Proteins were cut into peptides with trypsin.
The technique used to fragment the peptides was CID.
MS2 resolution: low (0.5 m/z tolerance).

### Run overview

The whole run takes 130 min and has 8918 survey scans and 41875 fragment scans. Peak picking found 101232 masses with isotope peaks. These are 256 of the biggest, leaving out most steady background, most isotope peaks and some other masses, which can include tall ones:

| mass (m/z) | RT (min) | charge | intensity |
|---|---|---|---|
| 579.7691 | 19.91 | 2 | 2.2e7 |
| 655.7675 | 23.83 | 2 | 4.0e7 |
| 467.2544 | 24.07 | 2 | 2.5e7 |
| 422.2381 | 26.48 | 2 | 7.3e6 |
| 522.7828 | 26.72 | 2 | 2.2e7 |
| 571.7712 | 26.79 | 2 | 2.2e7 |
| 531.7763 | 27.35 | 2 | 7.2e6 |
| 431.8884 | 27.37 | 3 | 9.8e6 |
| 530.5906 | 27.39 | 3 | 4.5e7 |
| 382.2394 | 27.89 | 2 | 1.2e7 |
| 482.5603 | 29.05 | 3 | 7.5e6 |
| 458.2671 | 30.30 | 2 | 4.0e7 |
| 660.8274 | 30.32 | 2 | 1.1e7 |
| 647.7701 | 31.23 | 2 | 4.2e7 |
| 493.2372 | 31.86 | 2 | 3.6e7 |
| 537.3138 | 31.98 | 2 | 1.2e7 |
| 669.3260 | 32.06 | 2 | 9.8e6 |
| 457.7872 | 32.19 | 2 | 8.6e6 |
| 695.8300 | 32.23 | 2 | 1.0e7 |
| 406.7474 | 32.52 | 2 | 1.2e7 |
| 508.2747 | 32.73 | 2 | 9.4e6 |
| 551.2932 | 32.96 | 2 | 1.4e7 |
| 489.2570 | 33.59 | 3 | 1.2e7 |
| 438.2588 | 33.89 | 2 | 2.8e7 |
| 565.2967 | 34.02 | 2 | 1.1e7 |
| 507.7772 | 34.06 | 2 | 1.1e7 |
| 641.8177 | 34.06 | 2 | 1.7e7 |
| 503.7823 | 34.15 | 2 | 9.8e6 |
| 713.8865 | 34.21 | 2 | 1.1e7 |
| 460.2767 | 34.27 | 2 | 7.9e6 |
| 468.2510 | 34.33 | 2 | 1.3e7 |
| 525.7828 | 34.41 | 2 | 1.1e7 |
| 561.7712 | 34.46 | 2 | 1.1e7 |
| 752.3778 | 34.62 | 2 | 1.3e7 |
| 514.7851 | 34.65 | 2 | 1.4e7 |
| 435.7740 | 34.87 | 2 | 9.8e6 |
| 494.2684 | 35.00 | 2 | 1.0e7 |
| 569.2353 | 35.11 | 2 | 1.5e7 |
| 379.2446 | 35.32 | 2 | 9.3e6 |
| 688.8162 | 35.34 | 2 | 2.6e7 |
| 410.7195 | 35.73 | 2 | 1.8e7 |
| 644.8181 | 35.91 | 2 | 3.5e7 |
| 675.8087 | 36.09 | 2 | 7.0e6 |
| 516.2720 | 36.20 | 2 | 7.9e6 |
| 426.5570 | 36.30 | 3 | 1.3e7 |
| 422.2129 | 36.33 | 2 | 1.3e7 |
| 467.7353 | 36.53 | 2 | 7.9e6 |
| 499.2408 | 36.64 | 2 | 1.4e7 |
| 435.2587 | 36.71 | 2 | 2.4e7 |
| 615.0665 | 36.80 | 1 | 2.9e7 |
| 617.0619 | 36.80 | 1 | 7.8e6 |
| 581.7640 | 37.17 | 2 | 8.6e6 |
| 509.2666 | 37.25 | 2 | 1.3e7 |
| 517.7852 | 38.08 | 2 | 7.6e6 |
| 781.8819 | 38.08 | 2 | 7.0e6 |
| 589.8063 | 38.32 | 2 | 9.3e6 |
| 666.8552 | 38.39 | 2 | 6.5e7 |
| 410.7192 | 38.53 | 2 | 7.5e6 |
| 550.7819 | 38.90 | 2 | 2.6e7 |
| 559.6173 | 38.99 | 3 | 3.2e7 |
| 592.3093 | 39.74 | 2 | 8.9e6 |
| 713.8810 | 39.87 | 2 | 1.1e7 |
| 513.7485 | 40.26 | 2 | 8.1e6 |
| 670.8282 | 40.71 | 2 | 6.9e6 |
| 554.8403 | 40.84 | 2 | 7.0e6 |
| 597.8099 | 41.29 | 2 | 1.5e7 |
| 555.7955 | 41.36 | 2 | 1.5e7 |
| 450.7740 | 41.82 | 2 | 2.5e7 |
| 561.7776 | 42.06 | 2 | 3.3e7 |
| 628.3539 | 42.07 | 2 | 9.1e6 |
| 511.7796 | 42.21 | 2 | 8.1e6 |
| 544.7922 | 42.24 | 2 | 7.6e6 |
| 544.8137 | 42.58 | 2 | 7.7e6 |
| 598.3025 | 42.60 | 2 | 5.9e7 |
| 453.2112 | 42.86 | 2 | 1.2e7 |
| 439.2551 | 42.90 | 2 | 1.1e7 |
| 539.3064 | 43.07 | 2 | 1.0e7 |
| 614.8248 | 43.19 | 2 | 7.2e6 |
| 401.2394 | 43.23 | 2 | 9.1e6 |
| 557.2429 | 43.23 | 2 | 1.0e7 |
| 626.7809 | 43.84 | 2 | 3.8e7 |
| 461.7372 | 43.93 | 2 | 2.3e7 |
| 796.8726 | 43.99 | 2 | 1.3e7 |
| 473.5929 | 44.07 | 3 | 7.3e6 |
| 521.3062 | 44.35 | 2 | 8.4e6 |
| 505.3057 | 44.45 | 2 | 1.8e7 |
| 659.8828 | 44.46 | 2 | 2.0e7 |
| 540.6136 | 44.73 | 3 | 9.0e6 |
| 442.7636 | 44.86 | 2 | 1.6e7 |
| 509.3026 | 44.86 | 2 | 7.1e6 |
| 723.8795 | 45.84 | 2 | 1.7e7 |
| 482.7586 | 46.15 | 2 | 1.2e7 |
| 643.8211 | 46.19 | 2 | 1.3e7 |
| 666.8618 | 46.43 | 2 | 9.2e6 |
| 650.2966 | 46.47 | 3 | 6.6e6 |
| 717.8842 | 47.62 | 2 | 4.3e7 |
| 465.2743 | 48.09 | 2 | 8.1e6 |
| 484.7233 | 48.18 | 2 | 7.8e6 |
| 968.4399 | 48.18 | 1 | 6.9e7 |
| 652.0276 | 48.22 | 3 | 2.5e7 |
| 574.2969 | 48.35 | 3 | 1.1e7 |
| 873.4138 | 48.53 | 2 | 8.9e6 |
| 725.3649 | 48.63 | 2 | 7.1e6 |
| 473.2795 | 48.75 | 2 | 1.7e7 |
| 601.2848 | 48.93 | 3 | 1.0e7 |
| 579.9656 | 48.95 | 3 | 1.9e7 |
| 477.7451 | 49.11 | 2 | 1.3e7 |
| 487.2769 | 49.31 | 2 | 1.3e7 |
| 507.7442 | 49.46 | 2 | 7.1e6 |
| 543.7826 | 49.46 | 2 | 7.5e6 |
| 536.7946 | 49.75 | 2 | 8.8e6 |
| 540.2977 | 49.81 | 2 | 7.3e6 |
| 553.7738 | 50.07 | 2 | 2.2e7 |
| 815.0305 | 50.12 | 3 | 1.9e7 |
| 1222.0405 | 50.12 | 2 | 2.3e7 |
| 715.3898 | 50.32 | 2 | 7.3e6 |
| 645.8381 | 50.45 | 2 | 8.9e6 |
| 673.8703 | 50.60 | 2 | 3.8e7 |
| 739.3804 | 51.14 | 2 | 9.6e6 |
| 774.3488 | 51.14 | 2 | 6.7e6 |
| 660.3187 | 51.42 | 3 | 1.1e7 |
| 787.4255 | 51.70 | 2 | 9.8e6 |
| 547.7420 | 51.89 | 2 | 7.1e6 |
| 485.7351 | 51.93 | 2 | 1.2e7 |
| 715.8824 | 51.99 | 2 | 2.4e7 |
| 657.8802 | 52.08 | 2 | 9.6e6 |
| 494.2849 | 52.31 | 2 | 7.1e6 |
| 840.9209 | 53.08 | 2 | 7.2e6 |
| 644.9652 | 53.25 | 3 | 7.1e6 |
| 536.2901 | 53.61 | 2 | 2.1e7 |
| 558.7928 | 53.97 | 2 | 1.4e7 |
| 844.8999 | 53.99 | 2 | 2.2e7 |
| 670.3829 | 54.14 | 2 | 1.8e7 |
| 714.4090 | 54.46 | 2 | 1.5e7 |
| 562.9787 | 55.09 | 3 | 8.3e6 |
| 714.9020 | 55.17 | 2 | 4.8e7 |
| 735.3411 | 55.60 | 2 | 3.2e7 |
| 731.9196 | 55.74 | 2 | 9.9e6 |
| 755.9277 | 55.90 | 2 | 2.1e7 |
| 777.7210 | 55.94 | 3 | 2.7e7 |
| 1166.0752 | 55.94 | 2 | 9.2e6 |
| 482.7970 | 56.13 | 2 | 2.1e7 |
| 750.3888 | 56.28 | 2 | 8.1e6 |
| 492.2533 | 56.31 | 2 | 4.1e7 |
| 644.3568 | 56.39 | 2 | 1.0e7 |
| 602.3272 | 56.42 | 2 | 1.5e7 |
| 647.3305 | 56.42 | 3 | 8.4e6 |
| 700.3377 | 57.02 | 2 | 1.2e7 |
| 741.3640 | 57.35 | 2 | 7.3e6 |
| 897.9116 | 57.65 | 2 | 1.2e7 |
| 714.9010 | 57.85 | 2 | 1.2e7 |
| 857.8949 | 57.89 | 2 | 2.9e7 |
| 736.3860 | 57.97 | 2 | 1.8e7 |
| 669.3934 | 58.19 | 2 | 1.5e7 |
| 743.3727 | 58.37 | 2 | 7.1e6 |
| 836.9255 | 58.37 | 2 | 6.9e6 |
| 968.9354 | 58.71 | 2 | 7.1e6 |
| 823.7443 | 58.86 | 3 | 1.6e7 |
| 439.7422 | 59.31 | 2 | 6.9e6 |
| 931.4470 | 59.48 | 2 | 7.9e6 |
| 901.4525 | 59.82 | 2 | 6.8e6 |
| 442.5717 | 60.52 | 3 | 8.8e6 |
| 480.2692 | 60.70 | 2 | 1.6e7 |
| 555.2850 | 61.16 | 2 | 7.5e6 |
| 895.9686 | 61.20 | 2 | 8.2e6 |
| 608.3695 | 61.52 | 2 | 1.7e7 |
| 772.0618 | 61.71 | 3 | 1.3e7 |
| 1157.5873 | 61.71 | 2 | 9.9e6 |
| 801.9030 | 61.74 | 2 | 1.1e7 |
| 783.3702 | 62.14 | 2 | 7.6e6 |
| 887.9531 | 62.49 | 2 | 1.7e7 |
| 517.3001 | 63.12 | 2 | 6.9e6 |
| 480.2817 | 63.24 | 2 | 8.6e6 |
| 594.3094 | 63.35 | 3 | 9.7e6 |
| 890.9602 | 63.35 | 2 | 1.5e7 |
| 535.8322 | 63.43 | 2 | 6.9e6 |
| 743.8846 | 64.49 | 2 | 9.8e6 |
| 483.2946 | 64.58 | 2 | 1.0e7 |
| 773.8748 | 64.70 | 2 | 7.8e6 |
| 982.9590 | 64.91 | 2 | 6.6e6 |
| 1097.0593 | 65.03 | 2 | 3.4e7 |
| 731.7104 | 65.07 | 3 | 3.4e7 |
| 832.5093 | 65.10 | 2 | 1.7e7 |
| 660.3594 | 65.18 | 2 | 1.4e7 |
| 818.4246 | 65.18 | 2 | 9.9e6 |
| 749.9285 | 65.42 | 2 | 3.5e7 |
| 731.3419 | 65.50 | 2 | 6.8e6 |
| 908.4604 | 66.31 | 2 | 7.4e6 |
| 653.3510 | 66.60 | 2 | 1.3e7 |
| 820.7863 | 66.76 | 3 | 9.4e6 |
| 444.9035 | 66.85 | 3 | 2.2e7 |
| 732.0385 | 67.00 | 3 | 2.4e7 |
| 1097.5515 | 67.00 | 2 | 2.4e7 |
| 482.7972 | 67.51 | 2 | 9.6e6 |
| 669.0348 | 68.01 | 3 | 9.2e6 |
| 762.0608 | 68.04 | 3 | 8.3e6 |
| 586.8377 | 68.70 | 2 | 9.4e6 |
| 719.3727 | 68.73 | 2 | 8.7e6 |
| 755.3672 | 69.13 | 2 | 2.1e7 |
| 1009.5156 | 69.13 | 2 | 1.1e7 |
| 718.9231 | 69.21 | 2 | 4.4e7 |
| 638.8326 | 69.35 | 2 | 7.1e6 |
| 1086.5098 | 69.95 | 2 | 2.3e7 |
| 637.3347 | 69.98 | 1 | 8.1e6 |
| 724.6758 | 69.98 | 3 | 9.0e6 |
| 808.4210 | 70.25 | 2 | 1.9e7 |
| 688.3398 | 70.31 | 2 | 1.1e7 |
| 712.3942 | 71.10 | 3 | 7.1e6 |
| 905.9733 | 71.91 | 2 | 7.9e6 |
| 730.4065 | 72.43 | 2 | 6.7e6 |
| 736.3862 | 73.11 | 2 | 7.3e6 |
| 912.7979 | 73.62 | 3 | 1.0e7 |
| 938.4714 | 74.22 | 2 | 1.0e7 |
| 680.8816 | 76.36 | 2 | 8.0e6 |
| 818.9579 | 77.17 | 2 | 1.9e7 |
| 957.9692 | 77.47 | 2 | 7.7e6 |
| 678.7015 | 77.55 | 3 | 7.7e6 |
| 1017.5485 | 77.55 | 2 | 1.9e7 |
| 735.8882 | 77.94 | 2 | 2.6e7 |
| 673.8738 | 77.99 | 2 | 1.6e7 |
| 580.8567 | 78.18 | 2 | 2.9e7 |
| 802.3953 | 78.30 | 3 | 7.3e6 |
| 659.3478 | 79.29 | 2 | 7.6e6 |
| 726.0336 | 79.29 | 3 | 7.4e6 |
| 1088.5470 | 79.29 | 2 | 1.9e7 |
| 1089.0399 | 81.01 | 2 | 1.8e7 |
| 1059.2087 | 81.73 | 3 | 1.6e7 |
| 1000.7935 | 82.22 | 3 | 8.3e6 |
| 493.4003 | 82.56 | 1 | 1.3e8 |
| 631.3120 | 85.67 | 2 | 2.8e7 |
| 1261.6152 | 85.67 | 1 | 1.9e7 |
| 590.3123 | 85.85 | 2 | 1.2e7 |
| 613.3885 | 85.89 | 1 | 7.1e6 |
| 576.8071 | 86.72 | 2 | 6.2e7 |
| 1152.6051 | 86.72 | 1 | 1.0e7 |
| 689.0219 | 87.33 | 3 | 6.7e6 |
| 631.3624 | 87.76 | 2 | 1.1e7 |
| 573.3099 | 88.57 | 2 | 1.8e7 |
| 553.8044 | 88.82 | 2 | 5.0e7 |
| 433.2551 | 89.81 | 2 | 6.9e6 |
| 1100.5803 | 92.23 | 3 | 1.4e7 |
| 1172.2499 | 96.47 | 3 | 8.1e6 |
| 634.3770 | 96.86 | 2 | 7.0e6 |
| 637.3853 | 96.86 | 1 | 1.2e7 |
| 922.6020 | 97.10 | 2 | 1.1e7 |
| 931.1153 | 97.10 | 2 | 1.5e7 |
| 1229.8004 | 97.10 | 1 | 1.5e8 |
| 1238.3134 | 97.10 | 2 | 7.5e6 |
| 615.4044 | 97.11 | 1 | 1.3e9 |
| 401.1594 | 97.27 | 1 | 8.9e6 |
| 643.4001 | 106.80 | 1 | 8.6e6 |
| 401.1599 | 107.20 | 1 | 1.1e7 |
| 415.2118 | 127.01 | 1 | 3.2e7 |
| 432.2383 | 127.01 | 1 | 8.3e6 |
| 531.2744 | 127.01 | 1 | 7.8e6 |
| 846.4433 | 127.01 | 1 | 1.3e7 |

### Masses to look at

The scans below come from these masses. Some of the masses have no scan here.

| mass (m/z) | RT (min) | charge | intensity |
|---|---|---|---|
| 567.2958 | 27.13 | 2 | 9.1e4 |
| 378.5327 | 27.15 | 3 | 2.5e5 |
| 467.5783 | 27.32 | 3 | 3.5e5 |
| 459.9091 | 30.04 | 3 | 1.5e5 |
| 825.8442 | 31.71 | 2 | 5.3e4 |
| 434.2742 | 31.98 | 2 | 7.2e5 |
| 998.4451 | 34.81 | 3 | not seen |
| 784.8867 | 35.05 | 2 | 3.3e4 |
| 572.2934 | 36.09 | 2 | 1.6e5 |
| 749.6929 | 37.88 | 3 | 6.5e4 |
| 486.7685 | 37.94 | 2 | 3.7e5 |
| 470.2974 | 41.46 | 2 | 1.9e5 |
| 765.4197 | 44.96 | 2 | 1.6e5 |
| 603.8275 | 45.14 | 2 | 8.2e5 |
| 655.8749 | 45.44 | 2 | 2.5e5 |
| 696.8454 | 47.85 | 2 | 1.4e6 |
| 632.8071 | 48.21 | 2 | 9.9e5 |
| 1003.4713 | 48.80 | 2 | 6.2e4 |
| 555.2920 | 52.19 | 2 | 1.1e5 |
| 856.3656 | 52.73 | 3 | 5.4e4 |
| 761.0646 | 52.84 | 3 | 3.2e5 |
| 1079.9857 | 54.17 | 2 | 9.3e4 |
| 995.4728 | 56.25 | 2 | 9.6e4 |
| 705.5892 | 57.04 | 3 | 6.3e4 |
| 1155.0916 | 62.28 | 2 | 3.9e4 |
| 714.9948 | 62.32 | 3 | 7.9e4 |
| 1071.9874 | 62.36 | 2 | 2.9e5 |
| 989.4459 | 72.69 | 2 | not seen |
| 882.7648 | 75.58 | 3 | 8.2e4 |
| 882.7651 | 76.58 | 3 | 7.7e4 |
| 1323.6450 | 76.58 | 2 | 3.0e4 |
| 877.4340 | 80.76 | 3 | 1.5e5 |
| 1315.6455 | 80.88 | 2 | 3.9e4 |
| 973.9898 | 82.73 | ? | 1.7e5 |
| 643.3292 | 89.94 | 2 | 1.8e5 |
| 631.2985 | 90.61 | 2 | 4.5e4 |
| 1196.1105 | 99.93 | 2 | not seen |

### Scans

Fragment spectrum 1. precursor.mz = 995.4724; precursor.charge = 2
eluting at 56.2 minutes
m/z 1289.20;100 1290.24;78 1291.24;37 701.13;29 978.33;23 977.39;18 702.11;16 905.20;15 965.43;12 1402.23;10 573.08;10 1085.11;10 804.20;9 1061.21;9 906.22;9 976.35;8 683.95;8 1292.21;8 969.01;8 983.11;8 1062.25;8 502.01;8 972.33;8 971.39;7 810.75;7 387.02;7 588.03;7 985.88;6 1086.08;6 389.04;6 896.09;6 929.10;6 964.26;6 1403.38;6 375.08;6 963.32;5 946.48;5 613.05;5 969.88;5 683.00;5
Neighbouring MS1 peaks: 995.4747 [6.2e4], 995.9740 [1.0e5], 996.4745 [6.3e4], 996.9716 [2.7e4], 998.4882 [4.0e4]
Interpretation: AQDC[Carbamidomethyl]LLPMGVTSENVAER
Confidence: highly likely
Alternatives: -
Peak assignments: 1289.20: y12, 1290.24: y12 iso1, 701.13: b6, 702.11: b6 iso1, 905.20: y8, 1402.23: b13 or y13, 1085.11: b10, 804.20: y7, 1061.21: y10, 906.22: y8 iso1, 683.95: b6-NH3, 969.01: b9-NH3, 1062.25: y10 iso1, 1086.08: b10 iso1, 929.10: b8, 375.08: y3, 969.88: b9-NH3 iso1, 683.00: b6-H2O

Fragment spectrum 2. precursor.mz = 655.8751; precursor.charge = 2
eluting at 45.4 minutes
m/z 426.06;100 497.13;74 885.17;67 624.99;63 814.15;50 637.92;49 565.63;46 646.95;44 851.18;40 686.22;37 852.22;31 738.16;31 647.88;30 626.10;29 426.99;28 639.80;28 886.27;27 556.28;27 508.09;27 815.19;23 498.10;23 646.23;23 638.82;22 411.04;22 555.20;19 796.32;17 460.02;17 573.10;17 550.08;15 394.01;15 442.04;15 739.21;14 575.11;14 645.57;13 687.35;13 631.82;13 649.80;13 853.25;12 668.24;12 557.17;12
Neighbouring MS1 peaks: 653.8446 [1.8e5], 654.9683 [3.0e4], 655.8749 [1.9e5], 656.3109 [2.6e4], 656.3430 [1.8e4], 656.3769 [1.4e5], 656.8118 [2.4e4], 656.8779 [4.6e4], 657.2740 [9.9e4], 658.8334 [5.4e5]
Interpretation: GSTTILLQAPGPR
Confidence: highly likely
Alternatives: -
Peak assignments: 426.06: y4, 497.13: y5, 885.17: b9, 624.99: y6, 814.15: b8, 646.95: parent-H2O 2+, 851.18: y8, 686.22: b7, 738.16: y7, 626.10: y6 iso1, 426.99: y4 iso1, 886.27: b9 iso1, 815.19: b8 iso1, 498.10: y5 iso1, 460.02: b5, 573.10: b6, 442.04: b5-H2O, 739.21: y7 iso1, 687.35: b7 iso1

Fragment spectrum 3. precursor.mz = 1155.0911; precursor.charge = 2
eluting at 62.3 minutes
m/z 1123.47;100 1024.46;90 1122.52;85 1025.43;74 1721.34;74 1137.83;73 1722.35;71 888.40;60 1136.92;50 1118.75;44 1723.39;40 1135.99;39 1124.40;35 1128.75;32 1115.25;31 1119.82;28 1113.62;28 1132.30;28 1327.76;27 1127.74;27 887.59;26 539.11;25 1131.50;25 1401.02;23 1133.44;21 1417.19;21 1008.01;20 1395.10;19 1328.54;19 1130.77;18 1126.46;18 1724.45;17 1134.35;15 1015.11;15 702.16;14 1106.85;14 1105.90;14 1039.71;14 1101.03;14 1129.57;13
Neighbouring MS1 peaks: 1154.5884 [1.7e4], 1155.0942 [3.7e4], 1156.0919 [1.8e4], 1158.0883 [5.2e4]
Interpretation: M[Oxidation]IPTKPMVVETFSEYPPLGR via the M+1 peak
Confidence: more likely than not
Alternatives: -
Peak assignments: 1024.46: y18 2+, 539.11: y5, 702.16: y6

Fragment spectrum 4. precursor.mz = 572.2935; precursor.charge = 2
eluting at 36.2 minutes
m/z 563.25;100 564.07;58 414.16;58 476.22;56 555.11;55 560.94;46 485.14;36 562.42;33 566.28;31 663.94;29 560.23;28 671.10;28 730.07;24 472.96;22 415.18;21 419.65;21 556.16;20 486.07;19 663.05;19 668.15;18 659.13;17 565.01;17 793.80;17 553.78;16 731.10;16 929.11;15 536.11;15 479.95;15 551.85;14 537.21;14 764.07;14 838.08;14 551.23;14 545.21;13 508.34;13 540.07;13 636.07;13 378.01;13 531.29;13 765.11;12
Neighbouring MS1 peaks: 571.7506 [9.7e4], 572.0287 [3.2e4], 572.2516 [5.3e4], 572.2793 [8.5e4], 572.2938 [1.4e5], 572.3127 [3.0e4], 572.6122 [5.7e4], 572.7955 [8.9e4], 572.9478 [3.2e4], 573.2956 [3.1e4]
Interpretation: ITEEWAPAAR
Confidence: highly likely
Alternatives: -
Peak assignments: 563.25: parent-H2O 2+, 414.16: y4, 485.14: y5, 671.10: y6, 730.07: b6, 472.96: b4, 415.18: y4 iso1, 659.13: b5, 929.11: y8

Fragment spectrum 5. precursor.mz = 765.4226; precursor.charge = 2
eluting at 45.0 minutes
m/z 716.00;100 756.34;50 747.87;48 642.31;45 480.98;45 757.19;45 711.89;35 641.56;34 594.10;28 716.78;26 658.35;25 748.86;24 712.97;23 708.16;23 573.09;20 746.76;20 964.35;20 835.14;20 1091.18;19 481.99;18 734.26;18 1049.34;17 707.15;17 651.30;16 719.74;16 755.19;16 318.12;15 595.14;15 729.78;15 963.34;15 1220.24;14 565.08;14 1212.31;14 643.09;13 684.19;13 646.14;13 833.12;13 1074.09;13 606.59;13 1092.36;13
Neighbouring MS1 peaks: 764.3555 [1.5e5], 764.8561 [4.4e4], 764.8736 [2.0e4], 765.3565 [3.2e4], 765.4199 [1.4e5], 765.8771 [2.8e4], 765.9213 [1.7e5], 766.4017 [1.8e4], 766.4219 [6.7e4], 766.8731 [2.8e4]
Interpretation: VPLEQQQLLYNGK
Confidence: almost certain
Alternatives: -
Peak assignments: 716.00: y12 2+, 756.34: parent-H2O 2+, 480.98: y4, 594.10: y5, 835.14: y7, 481.99: y4 iso1, 1049.34: b9, 707.15: y6, 963.34: y8, 1212.31: b10

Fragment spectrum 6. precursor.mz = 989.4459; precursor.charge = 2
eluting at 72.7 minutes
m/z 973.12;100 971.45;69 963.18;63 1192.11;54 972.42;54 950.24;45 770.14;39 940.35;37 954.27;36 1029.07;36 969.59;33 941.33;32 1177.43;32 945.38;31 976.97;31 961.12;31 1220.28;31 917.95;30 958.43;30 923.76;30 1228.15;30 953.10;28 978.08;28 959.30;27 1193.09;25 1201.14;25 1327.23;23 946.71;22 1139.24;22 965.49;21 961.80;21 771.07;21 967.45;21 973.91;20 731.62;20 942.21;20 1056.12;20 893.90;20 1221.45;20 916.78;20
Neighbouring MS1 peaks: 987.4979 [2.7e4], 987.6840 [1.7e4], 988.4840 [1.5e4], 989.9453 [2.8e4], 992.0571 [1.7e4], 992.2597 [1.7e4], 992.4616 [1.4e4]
Interpretation: [Acetyl]-ASEADMSGWTDLLHSSTK
Confidence: about even
Alternatives: -
Peak assignments: none made

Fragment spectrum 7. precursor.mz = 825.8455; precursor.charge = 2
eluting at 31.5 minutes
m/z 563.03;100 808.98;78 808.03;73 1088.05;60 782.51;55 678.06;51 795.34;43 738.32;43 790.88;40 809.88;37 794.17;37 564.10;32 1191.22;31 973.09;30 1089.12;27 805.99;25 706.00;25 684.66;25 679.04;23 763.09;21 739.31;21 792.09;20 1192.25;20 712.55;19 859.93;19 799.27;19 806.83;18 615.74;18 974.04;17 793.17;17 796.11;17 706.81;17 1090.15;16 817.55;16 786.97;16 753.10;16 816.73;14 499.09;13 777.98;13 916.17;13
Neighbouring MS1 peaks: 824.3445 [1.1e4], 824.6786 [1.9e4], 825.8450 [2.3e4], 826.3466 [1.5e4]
Interpretation: VEEDEEELDPSM[Oxidation]GR
Confidence: about even
Alternatives: -
Peak assignments: 563.03: y5, 1088.05: b9, 678.06: y6, 790.88: y7, 564.10: y5 iso1, 973.09: b8, 1089.12: b9 iso1, 679.04: y6 iso1, 859.93: b7, 974.04: b8 iso1, 816.73: parent-H2O 2+

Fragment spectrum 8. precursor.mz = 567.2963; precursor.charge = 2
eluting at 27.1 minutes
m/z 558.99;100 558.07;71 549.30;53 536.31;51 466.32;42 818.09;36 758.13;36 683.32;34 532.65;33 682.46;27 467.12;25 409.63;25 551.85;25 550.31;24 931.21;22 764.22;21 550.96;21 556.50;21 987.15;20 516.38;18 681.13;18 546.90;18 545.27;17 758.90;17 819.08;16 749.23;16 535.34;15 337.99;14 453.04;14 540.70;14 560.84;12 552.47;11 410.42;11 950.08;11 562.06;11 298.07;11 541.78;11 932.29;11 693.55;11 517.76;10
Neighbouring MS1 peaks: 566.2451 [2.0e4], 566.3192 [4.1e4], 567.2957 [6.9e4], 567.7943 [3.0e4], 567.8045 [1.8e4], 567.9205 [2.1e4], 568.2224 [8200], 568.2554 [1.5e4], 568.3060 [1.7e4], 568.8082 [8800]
Interpretation: TTLHELYEK
Confidence: almost certain
Alternatives: -
Peak assignments: 558.99: parent-NH3 2+, 558.07: parent-H2O 2+, 466.32: y7 2+, 818.09: y6, 409.63: y6 2+, 551.85: y4, 931.21: y7, 987.15: b8, 681.13: y5, 819.08: y6 iso1, 453.04: b4, 932.29: y7 iso1

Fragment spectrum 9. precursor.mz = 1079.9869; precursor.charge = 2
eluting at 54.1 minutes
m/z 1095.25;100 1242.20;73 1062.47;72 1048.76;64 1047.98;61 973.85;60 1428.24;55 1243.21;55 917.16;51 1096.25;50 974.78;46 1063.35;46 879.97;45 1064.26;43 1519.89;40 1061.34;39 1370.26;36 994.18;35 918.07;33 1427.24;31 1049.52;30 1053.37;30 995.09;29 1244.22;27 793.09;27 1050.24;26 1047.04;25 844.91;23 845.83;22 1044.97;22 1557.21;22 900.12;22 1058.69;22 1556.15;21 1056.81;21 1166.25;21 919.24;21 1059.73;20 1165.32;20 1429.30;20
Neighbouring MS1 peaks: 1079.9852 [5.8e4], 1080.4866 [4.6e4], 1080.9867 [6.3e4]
Interpretation: VLNM[Oxidation]EEGGAFTNSSAEDMLK
Confidence: highly likely
Alternatives: -
Peak assignments: 1095.25: y10, 1242.20: y11, 973.85: y18 2+, 1243.21: y11 iso1, 917.16: b9, 1096.25: y10 iso1, 1370.26: y13, 994.18: y9, 918.07: b9 iso1, 1427.24: y14, 793.09: y7, 900.12: b9-NH3, 1165.32: b11

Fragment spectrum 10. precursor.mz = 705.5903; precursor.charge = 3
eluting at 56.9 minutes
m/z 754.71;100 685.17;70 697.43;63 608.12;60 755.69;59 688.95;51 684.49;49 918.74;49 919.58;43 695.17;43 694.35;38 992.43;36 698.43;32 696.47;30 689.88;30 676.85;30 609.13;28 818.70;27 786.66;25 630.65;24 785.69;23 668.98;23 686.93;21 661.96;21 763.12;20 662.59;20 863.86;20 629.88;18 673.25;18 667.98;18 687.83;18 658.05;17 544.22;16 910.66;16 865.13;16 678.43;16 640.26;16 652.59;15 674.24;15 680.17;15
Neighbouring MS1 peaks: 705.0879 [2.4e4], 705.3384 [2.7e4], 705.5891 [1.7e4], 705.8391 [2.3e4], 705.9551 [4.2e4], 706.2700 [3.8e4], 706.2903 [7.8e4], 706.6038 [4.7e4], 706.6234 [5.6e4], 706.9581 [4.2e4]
Interpretation: none found

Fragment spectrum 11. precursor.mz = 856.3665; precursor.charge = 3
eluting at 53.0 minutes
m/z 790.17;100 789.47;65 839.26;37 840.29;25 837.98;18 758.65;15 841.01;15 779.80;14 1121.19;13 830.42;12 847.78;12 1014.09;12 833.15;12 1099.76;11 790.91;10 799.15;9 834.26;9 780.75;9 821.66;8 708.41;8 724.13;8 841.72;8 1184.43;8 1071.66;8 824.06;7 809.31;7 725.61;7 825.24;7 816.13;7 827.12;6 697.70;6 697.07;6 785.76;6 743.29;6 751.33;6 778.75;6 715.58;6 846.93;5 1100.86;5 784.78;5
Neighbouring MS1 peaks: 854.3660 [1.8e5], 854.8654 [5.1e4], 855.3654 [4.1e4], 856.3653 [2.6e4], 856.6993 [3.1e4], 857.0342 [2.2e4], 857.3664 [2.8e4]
Interpretation: no confident match

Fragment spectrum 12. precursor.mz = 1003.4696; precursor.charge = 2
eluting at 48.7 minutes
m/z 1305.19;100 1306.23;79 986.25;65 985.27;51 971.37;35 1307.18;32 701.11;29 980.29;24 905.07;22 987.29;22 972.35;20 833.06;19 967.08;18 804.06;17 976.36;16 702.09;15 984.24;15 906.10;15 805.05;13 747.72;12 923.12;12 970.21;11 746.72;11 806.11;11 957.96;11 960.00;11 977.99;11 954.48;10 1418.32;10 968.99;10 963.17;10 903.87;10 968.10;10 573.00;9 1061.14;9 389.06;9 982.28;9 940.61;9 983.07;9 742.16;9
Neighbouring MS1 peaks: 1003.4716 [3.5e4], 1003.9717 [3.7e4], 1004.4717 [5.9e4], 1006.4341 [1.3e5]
Compared with scan 1, this peptide measures about 15.99 Da heavier. Recurring here: scan 1's b6, y7, y8 and y10. Moved by the same mass: that scan's y12 to 1305.19.
Interpretation: AQDC[Carbamidomethyl]LLPM[Oxidation]GVTSENVAER
Confidence: highly likely
Alternatives: -
Peak assignments: 1305.19: y12, 1306.23: y12 iso1, 985.27: b9-NH3, 701.11: b6, 905.07: y8, 804.06: y7, 702.09: b6 iso1, 984.24: b9-H2O, 906.10: y8 iso1, 1418.32: b13 or y13, 903.87: y16 2+, 1061.14: y10

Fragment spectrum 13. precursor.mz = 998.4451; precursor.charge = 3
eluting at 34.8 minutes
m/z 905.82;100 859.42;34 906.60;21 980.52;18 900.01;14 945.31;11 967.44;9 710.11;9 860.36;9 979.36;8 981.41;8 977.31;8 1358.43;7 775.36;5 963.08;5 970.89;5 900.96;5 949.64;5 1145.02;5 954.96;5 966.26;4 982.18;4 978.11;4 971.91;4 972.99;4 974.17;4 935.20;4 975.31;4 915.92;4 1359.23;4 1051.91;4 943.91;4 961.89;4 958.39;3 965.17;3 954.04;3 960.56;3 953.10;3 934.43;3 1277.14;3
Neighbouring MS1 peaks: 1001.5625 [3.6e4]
Interpretation: DYPSNENANTGLPANQGEEGEGGKPYER
Confidence: highly likely
Alternatives: -
Peak assignments: 905.82: y26 3+, 859.42: y16 2+, 900.01: y26-H2O 3+, 775.36: y14 2+, 915.92: y17 2+, 1051.91: y20 2+

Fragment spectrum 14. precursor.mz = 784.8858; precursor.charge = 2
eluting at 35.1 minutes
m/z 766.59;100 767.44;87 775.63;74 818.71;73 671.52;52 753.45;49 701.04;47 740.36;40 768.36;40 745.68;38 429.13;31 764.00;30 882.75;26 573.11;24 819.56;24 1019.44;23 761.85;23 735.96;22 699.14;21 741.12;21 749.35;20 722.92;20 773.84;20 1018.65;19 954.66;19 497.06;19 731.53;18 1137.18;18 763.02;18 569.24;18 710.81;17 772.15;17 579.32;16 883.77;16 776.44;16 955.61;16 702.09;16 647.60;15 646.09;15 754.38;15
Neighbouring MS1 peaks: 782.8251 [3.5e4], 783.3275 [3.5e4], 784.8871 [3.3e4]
Interpretation: ATGDSSESSTSLSIVK
Confidence: less likely
Alternatives: -
Peak assignments: 775.63: parent-H2O 2+, 699.14: y14 2+, 749.35: y15 2+, 569.24: y11 2+

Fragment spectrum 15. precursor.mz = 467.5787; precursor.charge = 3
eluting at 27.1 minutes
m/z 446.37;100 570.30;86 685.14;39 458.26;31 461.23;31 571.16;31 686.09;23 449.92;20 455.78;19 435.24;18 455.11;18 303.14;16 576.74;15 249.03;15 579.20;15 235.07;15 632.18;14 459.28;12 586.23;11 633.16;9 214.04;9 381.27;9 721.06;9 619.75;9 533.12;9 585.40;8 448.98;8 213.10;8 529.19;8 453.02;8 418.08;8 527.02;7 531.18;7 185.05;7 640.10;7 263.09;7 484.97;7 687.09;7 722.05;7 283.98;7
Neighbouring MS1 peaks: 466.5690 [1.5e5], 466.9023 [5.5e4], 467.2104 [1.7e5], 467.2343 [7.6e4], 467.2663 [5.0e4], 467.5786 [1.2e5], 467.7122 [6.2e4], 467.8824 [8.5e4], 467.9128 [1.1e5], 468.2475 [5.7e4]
Interpretation: HM[Oxidation]EIITEIDKR
Confidence: highly likely
Alternatives: -
Peak assignments: 303.14: y2, 632.18: y10 2+, 381.27: y6 2+, 418.08: y3, 531.18: y4

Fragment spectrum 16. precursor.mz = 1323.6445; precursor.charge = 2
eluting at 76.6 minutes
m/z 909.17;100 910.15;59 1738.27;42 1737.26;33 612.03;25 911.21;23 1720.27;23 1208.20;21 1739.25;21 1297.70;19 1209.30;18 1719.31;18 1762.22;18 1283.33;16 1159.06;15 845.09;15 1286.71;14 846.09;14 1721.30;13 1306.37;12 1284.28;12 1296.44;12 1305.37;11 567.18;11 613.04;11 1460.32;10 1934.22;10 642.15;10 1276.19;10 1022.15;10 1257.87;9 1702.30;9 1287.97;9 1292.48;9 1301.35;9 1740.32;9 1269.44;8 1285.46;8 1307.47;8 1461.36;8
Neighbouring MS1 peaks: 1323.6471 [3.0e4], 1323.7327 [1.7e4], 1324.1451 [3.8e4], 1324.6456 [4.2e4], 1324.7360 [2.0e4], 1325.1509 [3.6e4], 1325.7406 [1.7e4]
Interpretation: TSLVNVVATGGYSEDMIPTVGFNM[Oxidation]K
Confidence: about even
Alternatives: -
Peak assignments: 909.17: y8, 910.15: y8 iso1

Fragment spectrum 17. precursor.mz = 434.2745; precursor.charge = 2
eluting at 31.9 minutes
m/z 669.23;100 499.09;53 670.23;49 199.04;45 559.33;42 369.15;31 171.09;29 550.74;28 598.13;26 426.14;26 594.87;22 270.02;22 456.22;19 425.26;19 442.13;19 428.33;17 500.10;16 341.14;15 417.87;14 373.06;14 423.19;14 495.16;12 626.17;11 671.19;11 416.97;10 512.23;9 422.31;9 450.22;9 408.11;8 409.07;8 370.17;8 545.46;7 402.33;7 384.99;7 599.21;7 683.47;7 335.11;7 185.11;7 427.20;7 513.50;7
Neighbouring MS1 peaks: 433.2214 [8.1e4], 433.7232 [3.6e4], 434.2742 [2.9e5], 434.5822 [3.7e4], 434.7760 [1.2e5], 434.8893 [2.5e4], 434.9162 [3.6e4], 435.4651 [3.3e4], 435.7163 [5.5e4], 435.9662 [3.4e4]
Interpretation: VVAVGPGLR
Confidence: almost certain
Alternatives: -
Peak assignments: 669.23: y7, 499.09: y5, 670.23: y7 iso1, 199.04: b2, 369.15: b4, 171.09: a2, 598.13: y6, 426.14: b5, 270.02: b3, 425.26: parent-H2O 2+, 442.13: y4, 500.10: y5 iso1, 341.14: a4, 495.16: a6, 408.11: b5-H2O, 370.17: b4 iso1, 599.21: y6 iso1, 335.11: y7 2+, 427.20: b5 iso1

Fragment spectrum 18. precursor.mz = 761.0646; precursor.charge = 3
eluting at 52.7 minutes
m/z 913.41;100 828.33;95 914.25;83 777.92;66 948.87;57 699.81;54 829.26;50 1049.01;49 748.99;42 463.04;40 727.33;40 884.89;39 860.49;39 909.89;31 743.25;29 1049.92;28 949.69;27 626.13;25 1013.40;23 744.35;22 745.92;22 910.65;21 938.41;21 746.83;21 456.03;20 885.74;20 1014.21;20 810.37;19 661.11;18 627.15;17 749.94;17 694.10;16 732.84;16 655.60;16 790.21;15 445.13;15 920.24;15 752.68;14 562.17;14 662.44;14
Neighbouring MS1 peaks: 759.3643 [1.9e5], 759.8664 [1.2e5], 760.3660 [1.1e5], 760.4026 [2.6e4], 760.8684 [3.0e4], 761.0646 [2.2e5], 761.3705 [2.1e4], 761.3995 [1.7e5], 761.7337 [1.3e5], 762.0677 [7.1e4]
Interpretation: ALAEAGLTTENIHAVEVVGSGSR
Confidence: almost certain
Alternatives: -
Peak assignments: 913.41: y18 2+, 828.33: b9 or y16 2+, 777.92: y15 2+, 948.87: y19 2+, 699.81: y21 3+, 1049.01: y21 2+, 463.04: y5, 727.33: b8 or y14 2+, 884.89: y17 2+, 860.49: b17 2+, 909.89: b18 2+, 626.13: b7, 1013.40: y20 2+, 938.41: b19 2+, 456.03: b5, 810.37: b9-H2O, 661.11: y7, 790.21: y8, 445.13: y5-H2O or y9 2+, 562.17: y6

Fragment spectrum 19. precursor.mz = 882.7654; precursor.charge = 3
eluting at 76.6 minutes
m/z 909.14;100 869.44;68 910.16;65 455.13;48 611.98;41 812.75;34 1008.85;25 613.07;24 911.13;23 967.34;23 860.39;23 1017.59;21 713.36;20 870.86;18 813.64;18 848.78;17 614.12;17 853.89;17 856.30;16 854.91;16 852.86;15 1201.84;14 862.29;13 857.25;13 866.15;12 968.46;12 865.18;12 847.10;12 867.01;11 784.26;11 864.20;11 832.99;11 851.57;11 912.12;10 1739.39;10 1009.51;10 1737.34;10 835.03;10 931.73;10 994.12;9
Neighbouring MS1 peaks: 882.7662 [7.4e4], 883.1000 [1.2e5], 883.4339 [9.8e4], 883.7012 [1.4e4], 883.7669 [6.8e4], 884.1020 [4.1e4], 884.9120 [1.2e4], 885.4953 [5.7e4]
Interpretation: TSLVNVVATGGYSEDMIPTVGFNM[Oxidation]K
Confidence: highly likely
Alternatives: -
Peak assignments: 909.14: y8, 869.44: b17 2+, 910.16: y8 iso1, 455.13: y8 2+, 611.98: y5, 812.75: b16 2+, 1008.85: b20-H2O 2+, 967.34: y18 2+, 860.39: b17-H2O 2+, 713.36: b7, 852.86: y15 2+, 784.26: b8, 931.73: y17 2+

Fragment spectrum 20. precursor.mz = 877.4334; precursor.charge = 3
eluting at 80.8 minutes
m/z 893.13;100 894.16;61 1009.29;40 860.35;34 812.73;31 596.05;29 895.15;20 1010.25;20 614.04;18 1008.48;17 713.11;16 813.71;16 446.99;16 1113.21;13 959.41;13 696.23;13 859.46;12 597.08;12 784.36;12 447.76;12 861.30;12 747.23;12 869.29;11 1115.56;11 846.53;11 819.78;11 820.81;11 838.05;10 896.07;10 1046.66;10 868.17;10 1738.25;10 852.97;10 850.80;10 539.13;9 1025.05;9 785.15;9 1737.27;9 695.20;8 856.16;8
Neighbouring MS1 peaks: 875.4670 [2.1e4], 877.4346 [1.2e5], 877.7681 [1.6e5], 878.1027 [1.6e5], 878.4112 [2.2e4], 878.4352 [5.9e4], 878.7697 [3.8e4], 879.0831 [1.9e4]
Compared with scan 19, this peptide measures about 16.00 Da lighter. Recurring here: that scan's b7, b8, b16 2+ and b17 2+. Moved by the same mass, divided by the ion's charge: scan 19's y5 to 596.05, y8 to 893.13, y8 2+ to 446.99.
Interpretation: TSLVNVVATGGYSEDMIPTVGFNMK
Confidence: highly likely
Alternatives: -
Peak assignments: 893.13: y8, 894.16: y8 iso1, 1009.29: y19 2+ or b20-H2O 2+, 860.35: b17-H2O 2+, 812.73: b16 2+, 596.05: y5, 614.04: b6, 713.11: b7, 446.99: y8 2+, 959.41: y18 2+ or b19-H2O 2+, 696.23: b7-NH3, 784.36: b8, 747.23: b15 2+, 869.29: b17 2+, 1115.56: y21 2+, 1046.66: b21 2+, 868.17: b9-NH3, 539.13: y4, 695.20: y6 or b7-H2O

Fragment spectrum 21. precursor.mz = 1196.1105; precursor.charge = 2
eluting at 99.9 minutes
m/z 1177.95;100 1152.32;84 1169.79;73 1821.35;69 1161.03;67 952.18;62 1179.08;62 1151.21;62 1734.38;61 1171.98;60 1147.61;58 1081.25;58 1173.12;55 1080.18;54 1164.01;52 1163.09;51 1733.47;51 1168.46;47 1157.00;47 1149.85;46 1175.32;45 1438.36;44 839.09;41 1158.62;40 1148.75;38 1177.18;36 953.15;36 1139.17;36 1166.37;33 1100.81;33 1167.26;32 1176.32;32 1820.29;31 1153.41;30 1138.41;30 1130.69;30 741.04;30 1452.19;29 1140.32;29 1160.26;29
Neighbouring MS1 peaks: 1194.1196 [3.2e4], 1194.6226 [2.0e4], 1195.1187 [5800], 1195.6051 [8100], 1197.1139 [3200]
Interpretation: DLLDISPALTEAAGAIVDDSFTR via the M+1 peak
Confidence: about even
Alternatives: -
Peak assignments: 952.18: y8, 1151.21: y11, 1734.38: y17 iso1, 1081.25: y21 2+, 1080.18: y10, 1733.47: y17, 1168.46: b11, 1438.36: b15, 839.09: y7, 953.15: y8 iso1

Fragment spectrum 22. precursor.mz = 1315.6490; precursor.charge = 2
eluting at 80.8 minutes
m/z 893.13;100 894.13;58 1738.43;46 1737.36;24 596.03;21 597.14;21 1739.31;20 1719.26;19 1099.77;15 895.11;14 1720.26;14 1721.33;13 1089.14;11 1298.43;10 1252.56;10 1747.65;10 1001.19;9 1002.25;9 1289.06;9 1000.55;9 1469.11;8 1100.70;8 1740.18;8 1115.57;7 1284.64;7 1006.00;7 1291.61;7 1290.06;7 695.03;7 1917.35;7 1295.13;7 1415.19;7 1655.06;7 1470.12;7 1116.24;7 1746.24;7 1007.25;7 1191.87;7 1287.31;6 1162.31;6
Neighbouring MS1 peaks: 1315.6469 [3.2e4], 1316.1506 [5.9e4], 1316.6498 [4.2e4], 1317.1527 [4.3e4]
Same neutral mass as scan 20, at another charge and at about the same time. The peaks in common include scan 20's y5, y8 and y21 2+.
Interpretation: TSLVNVVATGGYSEDMIPTVGFNMK
Confidence: highly likely
Alternatives: -
Peak assignments: 893.13: y8, 894.13: y8 iso1, 1737.36: b17, 596.03: y5, 1252.56: y11, 1115.57: y21 2+, 1162.31: b12

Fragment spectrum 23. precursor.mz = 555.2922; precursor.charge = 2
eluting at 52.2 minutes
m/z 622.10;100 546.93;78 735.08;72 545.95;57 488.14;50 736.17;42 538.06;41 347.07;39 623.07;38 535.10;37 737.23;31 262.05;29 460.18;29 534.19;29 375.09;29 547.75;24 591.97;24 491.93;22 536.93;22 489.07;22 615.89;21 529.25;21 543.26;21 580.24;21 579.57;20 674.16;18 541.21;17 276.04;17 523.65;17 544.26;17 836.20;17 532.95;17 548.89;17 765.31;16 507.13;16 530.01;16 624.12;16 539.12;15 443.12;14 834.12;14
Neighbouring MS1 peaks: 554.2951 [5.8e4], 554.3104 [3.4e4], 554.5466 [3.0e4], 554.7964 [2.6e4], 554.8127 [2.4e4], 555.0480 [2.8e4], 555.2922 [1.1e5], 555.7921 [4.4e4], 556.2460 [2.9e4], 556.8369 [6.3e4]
Interpretation: FGGLLSQMTR
Confidence: almost certain
Alternatives: -
Peak assignments: 622.10: y5, 735.08: y6, 545.95: parent-H2O 2+, 488.14: b5, 736.17: y6 iso1, 347.07: a4, 623.07: y5 iso1, 535.10: y4, 262.05: b3, 460.18: a5, 375.09: b4, 489.07: b5 iso1, 276.04: y2

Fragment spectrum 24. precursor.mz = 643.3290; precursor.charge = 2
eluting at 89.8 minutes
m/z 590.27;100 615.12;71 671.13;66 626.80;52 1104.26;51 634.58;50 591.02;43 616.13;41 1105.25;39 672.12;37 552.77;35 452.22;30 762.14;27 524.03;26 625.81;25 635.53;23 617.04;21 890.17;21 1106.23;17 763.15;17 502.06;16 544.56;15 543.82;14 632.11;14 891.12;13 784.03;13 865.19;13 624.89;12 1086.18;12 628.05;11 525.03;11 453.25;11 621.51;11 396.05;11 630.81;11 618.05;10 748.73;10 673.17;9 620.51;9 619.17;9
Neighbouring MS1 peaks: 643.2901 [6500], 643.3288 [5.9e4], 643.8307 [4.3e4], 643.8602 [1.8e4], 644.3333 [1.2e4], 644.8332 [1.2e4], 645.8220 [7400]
Interpretation: AGMELLFQTIY
Confidence: almost certain
Alternatives: -
Peak assignments: 615.12: b6, 671.13: y5, 1104.26: b10, 634.58: parent-H2O 2+, 1105.25: b10 iso1, 672.12: y5 iso1, 762.14: b7, 524.03: y4, 890.17: b8, 763.15: b7 iso1, 502.06: b5, 891.12: b8 iso1, 525.03: y4 iso1, 396.05: y3

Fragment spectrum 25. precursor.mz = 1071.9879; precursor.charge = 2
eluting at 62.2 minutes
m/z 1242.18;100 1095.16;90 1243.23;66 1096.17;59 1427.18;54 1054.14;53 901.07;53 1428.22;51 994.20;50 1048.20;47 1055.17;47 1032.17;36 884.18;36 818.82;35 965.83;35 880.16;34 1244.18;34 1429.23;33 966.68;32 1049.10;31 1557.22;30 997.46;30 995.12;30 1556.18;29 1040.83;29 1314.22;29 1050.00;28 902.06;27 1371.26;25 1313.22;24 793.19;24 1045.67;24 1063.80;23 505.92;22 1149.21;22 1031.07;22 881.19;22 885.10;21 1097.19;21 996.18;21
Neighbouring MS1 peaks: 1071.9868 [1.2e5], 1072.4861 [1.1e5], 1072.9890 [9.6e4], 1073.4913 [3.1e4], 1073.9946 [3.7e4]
Compared with scan 9, this peptide measures about 16.00 Da lighter. The peaks in common include scan 9's y7, y9, y10, y11 and y14. Moved by the same mass, divided by the ion's charge: scan 9's b9 to 901.07, b11 to 1149.21, y18 2+ to 965.83.
Interpretation: VLNMEEGGAFTNSSAEDMLK
Confidence: highly likely
Alternatives: -
Peak assignments: 1242.18: y11, 1095.16: y10, 1243.23: y11 iso1, 1096.17: y10 iso1, 1427.18: y14, 901.07: b9, 1428.22: y14 iso1, 994.20: y9, 1048.20: b10, 884.18: b9-NH3, 965.83: y18 2+, 880.16: y8, 1049.10: b10 iso1, 995.12: y9 iso1, 902.06: b9 iso1, 1313.22: y12, 793.19: y7, 505.92: y4, 1149.21: b11, 1031.07: b10-NH3, 881.19: y8 iso1, 885.10: b9-NH3 iso1

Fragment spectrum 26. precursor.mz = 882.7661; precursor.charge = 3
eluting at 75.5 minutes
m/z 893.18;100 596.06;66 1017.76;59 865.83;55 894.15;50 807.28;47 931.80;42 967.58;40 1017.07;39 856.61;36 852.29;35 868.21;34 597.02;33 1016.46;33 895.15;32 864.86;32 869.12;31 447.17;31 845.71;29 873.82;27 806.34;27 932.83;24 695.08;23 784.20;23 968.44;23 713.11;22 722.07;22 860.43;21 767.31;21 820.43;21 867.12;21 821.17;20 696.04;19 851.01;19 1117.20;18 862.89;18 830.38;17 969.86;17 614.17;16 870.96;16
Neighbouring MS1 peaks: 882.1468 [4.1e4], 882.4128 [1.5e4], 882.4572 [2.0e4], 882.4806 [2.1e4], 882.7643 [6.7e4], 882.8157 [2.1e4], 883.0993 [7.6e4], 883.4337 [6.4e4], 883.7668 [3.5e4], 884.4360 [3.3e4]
Same precursor as scan 19. A modification may sit on another residue here, which would move the fragments between the two sites. The peaks in common include that scan's b7, b8 and y17 2+.
Interpretation: TSLVNVVATGGYSEDM[Oxidation]IPTVGFNMK
Confidence: highly likely
Alternatives: -
Peak assignments: 893.18: y8, 596.06: y5, 894.15: y8 iso1, 931.80: y17 2+, 967.58: y18 2+ or b19-H2O 2+, 1017.07: y19 2+ or b20-H2O 2+, 868.21: b17-H2O 2+ or b9-NH3, 597.02: y5 iso1, 447.17: y8 2+, 695.08: y6, 784.20: b8, 713.11: b7, 767.31: b8-NH3, 821.17: b16 2+, 614.17: b6

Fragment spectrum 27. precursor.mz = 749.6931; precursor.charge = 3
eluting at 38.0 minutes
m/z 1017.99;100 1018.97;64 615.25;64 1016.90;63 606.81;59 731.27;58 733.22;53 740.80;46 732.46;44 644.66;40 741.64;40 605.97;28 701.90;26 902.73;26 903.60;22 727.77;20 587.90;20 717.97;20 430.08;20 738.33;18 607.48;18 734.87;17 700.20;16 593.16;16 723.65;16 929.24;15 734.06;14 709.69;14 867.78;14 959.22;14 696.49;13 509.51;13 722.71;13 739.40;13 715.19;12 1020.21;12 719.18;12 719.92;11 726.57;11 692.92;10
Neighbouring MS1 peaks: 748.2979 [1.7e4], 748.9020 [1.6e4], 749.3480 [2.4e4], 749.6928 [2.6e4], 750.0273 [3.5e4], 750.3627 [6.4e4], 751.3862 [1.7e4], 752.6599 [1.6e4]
Interpretation: TLDIAEEEATRPSSGEDVAEK
Confidence: highly likely
Alternatives: -
Peak assignments: 615.25: b11 2+, 1016.90: y19 2+, 587.90: y11 2+, 738.33: y14 2+, 867.78: y16 2+

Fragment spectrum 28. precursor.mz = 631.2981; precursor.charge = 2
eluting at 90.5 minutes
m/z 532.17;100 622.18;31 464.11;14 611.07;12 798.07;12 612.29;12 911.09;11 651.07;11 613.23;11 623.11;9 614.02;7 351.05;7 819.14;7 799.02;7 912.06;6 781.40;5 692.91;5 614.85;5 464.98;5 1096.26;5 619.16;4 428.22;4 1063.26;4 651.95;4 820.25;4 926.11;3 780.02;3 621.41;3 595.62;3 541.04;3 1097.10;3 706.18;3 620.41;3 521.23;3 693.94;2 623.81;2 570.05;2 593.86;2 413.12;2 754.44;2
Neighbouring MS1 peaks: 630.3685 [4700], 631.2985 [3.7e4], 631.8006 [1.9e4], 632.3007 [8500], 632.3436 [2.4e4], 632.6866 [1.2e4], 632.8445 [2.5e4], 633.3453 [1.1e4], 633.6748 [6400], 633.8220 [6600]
Interpretation: FSDGPFFLGQF
Confidence: almost certain
Alternatives: -
Peak assignments: 622.18: parent-H2O 2+, 464.11: y4, 611.07: y5, 798.07: b7, 911.09: b8, 651.07: b6, 351.05: y3, 799.02: b7 iso1, 912.06: b8 iso1, 464.98: y4 iso1, 651.95: b6 iso1, 780.02: b7-H2O

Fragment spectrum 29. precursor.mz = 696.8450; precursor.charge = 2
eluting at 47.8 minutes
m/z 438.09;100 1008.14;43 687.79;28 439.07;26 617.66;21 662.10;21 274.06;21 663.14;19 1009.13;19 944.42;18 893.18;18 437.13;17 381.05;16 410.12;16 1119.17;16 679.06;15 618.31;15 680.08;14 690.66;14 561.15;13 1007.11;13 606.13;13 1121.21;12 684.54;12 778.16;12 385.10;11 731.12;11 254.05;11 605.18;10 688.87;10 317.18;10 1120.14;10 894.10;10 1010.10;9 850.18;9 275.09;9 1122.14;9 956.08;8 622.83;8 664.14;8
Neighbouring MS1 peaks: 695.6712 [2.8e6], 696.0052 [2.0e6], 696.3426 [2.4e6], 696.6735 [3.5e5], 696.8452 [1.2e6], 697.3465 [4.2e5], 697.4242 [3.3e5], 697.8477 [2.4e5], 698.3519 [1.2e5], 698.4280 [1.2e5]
Interpretation: ASLLDDDGPAYVR via the M+1 peak
Confidence: almost certain
Alternatives: -
Peak assignments: 438.09: y8-H2O 2+, 662.10: y6, 274.06: y2, 437.13: y3, 1007.11: y9, 385.10: b4, 254.05: b3-H2O, 605.18: y5

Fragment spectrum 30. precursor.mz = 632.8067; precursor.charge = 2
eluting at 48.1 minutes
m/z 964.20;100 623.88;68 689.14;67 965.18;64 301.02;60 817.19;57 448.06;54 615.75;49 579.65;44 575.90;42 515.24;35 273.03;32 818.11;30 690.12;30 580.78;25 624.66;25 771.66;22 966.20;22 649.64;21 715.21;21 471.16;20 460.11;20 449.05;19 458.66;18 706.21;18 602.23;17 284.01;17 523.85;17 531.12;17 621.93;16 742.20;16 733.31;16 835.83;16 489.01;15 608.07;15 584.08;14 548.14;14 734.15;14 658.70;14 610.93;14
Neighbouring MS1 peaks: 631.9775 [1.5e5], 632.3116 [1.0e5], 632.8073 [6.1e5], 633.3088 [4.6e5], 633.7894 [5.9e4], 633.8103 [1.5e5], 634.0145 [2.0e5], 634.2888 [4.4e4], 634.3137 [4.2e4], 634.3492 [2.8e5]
Interpretation: NWFQGTADAVR
Confidence: almost certain
Alternatives: -
Peak assignments: 964.20: y9, 623.88: parent-H2O 2+, 689.14: y7, 965.18: y9 iso1, 301.02: b2, 817.19: y8, 448.06: b3, 575.90: b4 or y10 2+, 273.03: a2, 818.11: y8 iso1, 690.12: y7 iso1, 460.11: y4, 449.05: b3 iso1, 284.01: b2-NH3, 531.12: y5, 548.14: a4

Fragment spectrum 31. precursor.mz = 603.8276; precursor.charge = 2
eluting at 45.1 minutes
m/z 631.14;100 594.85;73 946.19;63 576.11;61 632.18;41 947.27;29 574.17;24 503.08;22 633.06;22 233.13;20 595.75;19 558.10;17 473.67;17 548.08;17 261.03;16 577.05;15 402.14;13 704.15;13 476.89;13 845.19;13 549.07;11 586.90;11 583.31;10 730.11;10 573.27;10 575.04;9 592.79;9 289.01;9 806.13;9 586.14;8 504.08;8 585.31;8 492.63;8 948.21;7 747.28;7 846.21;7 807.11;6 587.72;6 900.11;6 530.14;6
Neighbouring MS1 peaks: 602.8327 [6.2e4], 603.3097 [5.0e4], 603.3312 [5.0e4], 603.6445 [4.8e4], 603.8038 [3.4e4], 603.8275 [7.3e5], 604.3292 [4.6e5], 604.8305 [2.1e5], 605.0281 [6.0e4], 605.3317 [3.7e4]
Interpretation: FITDVGATINR
Confidence: almost certain
Alternatives: -
Peak assignments: 631.14: y6, 594.85: parent-H2O 2+, 946.19: y9, 576.11: b5, 632.18: y6 iso1, 947.27: y9 iso1, 574.17: y5, 503.08: y4, 233.13: a2, 558.10: b5-H2O, 473.67: y9 2+, 548.08: a5, 261.03: b2, 577.05: b5 iso1, 402.14: y3, 704.15: b7, 476.89: b4, 845.19: y8, 730.11: y7, 575.04: y5 iso1, 289.01: y2, 504.08: y4 iso1, 846.21: y8 iso1, 900.11: b9-H2O, 530.14: y10 2+

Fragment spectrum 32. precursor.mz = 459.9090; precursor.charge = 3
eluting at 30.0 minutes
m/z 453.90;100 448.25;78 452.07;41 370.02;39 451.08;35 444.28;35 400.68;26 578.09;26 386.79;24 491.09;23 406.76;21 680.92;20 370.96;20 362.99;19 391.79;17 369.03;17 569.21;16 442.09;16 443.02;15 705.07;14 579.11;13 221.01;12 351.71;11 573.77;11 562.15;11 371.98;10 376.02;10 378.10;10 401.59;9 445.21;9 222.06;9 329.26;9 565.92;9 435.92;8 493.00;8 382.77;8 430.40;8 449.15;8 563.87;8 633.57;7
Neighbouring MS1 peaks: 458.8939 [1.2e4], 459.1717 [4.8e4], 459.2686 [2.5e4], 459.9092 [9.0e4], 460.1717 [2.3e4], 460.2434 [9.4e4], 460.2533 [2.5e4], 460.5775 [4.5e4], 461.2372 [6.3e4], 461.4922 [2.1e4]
Interpretation: QKPVISFSDSNR
Confidence: highly likely
Alternatives: -
Peak assignments: 453.90: parent-H2O 3+, 444.28: b8 2+, 400.68: b7 2+, 578.09: y5, 491.09: y4, 406.76: y7 2+, 579.11: y5 iso1, 376.02: y3

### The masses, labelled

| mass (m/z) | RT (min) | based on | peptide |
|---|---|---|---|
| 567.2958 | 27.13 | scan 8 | TTLHELYEK |
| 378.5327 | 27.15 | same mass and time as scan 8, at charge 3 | TTLHELYEK |
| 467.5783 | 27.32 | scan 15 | HM[Oxidation]EIITEIDKR |
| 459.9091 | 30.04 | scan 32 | QKPVISFSDSNR |
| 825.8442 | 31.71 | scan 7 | VEEDEEELDPSM[Oxidation]GR (uncertain) |
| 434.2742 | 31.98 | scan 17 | VVAVGPGLR |
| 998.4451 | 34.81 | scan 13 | DYPSNENANTGLPANQGEEGEGGKPYER |
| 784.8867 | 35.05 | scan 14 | ATGDSSESSTSLSIVK (only a guess) |
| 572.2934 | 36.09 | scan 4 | ITEEWAPAAR |
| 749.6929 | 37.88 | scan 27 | TLDIAEEEATRPSSGEDVAEK |
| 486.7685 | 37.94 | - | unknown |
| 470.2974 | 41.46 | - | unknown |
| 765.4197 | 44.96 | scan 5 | VPLEQQQLLYNGK |
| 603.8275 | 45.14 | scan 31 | FITDVGATINR |
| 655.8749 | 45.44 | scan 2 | GSTTILLQAPGPR |
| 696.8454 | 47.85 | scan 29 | ASLLDDDGPAYVR via the M+1 peak |
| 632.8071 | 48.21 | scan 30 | NWFQGTADAVR |
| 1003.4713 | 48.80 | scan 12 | AQDC[Carbamidomethyl]LLPM[Oxidation]GVTSENVAER |
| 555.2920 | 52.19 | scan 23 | FGGLLSQMTR |
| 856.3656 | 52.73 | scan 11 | unknown |
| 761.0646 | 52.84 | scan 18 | ALAEAGLTTENIHAVEVVGSGSR |
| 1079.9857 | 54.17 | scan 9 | VLNM[Oxidation]EEGGAFTNSSAEDMLK |
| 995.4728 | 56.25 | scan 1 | AQDC[Carbamidomethyl]LLPMGVTSENVAER |
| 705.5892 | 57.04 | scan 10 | unknown |
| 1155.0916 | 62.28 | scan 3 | M[Oxidation]IPTKPMVVETFSEYPPLGR via the M+1 peak (uncertain) |
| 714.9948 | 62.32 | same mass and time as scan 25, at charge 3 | VLNMEEGGAFTNSSAEDMLK |
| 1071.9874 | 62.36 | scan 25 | VLNMEEGGAFTNSSAEDMLK |
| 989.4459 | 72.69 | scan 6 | [Acetyl]-ASEADMSGWTDLLHSSTK (uncertain) |
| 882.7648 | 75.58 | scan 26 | TSLVNVVATGGYSEDM[Oxidation]IPTVGFNMK |
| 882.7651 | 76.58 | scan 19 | TSLVNVVATGGYSEDMIPTVGFNM[Oxidation]K |
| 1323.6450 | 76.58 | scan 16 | TSLVNVVATGGYSEDMIPTVGFNM[Oxidation]K (uncertain) |
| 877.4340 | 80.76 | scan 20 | TSLVNVVATGGYSEDMIPTVGFNMK |
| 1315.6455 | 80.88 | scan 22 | TSLVNVVATGGYSEDMIPTVGFNMK |
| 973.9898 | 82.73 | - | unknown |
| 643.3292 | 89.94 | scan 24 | AGMELLFQTIY |
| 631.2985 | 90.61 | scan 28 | FSDGPFFLGQF |
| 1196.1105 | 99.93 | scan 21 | DLLDISPALTEAAGAIVDDSFTR via the M+1 peak (uncertain) |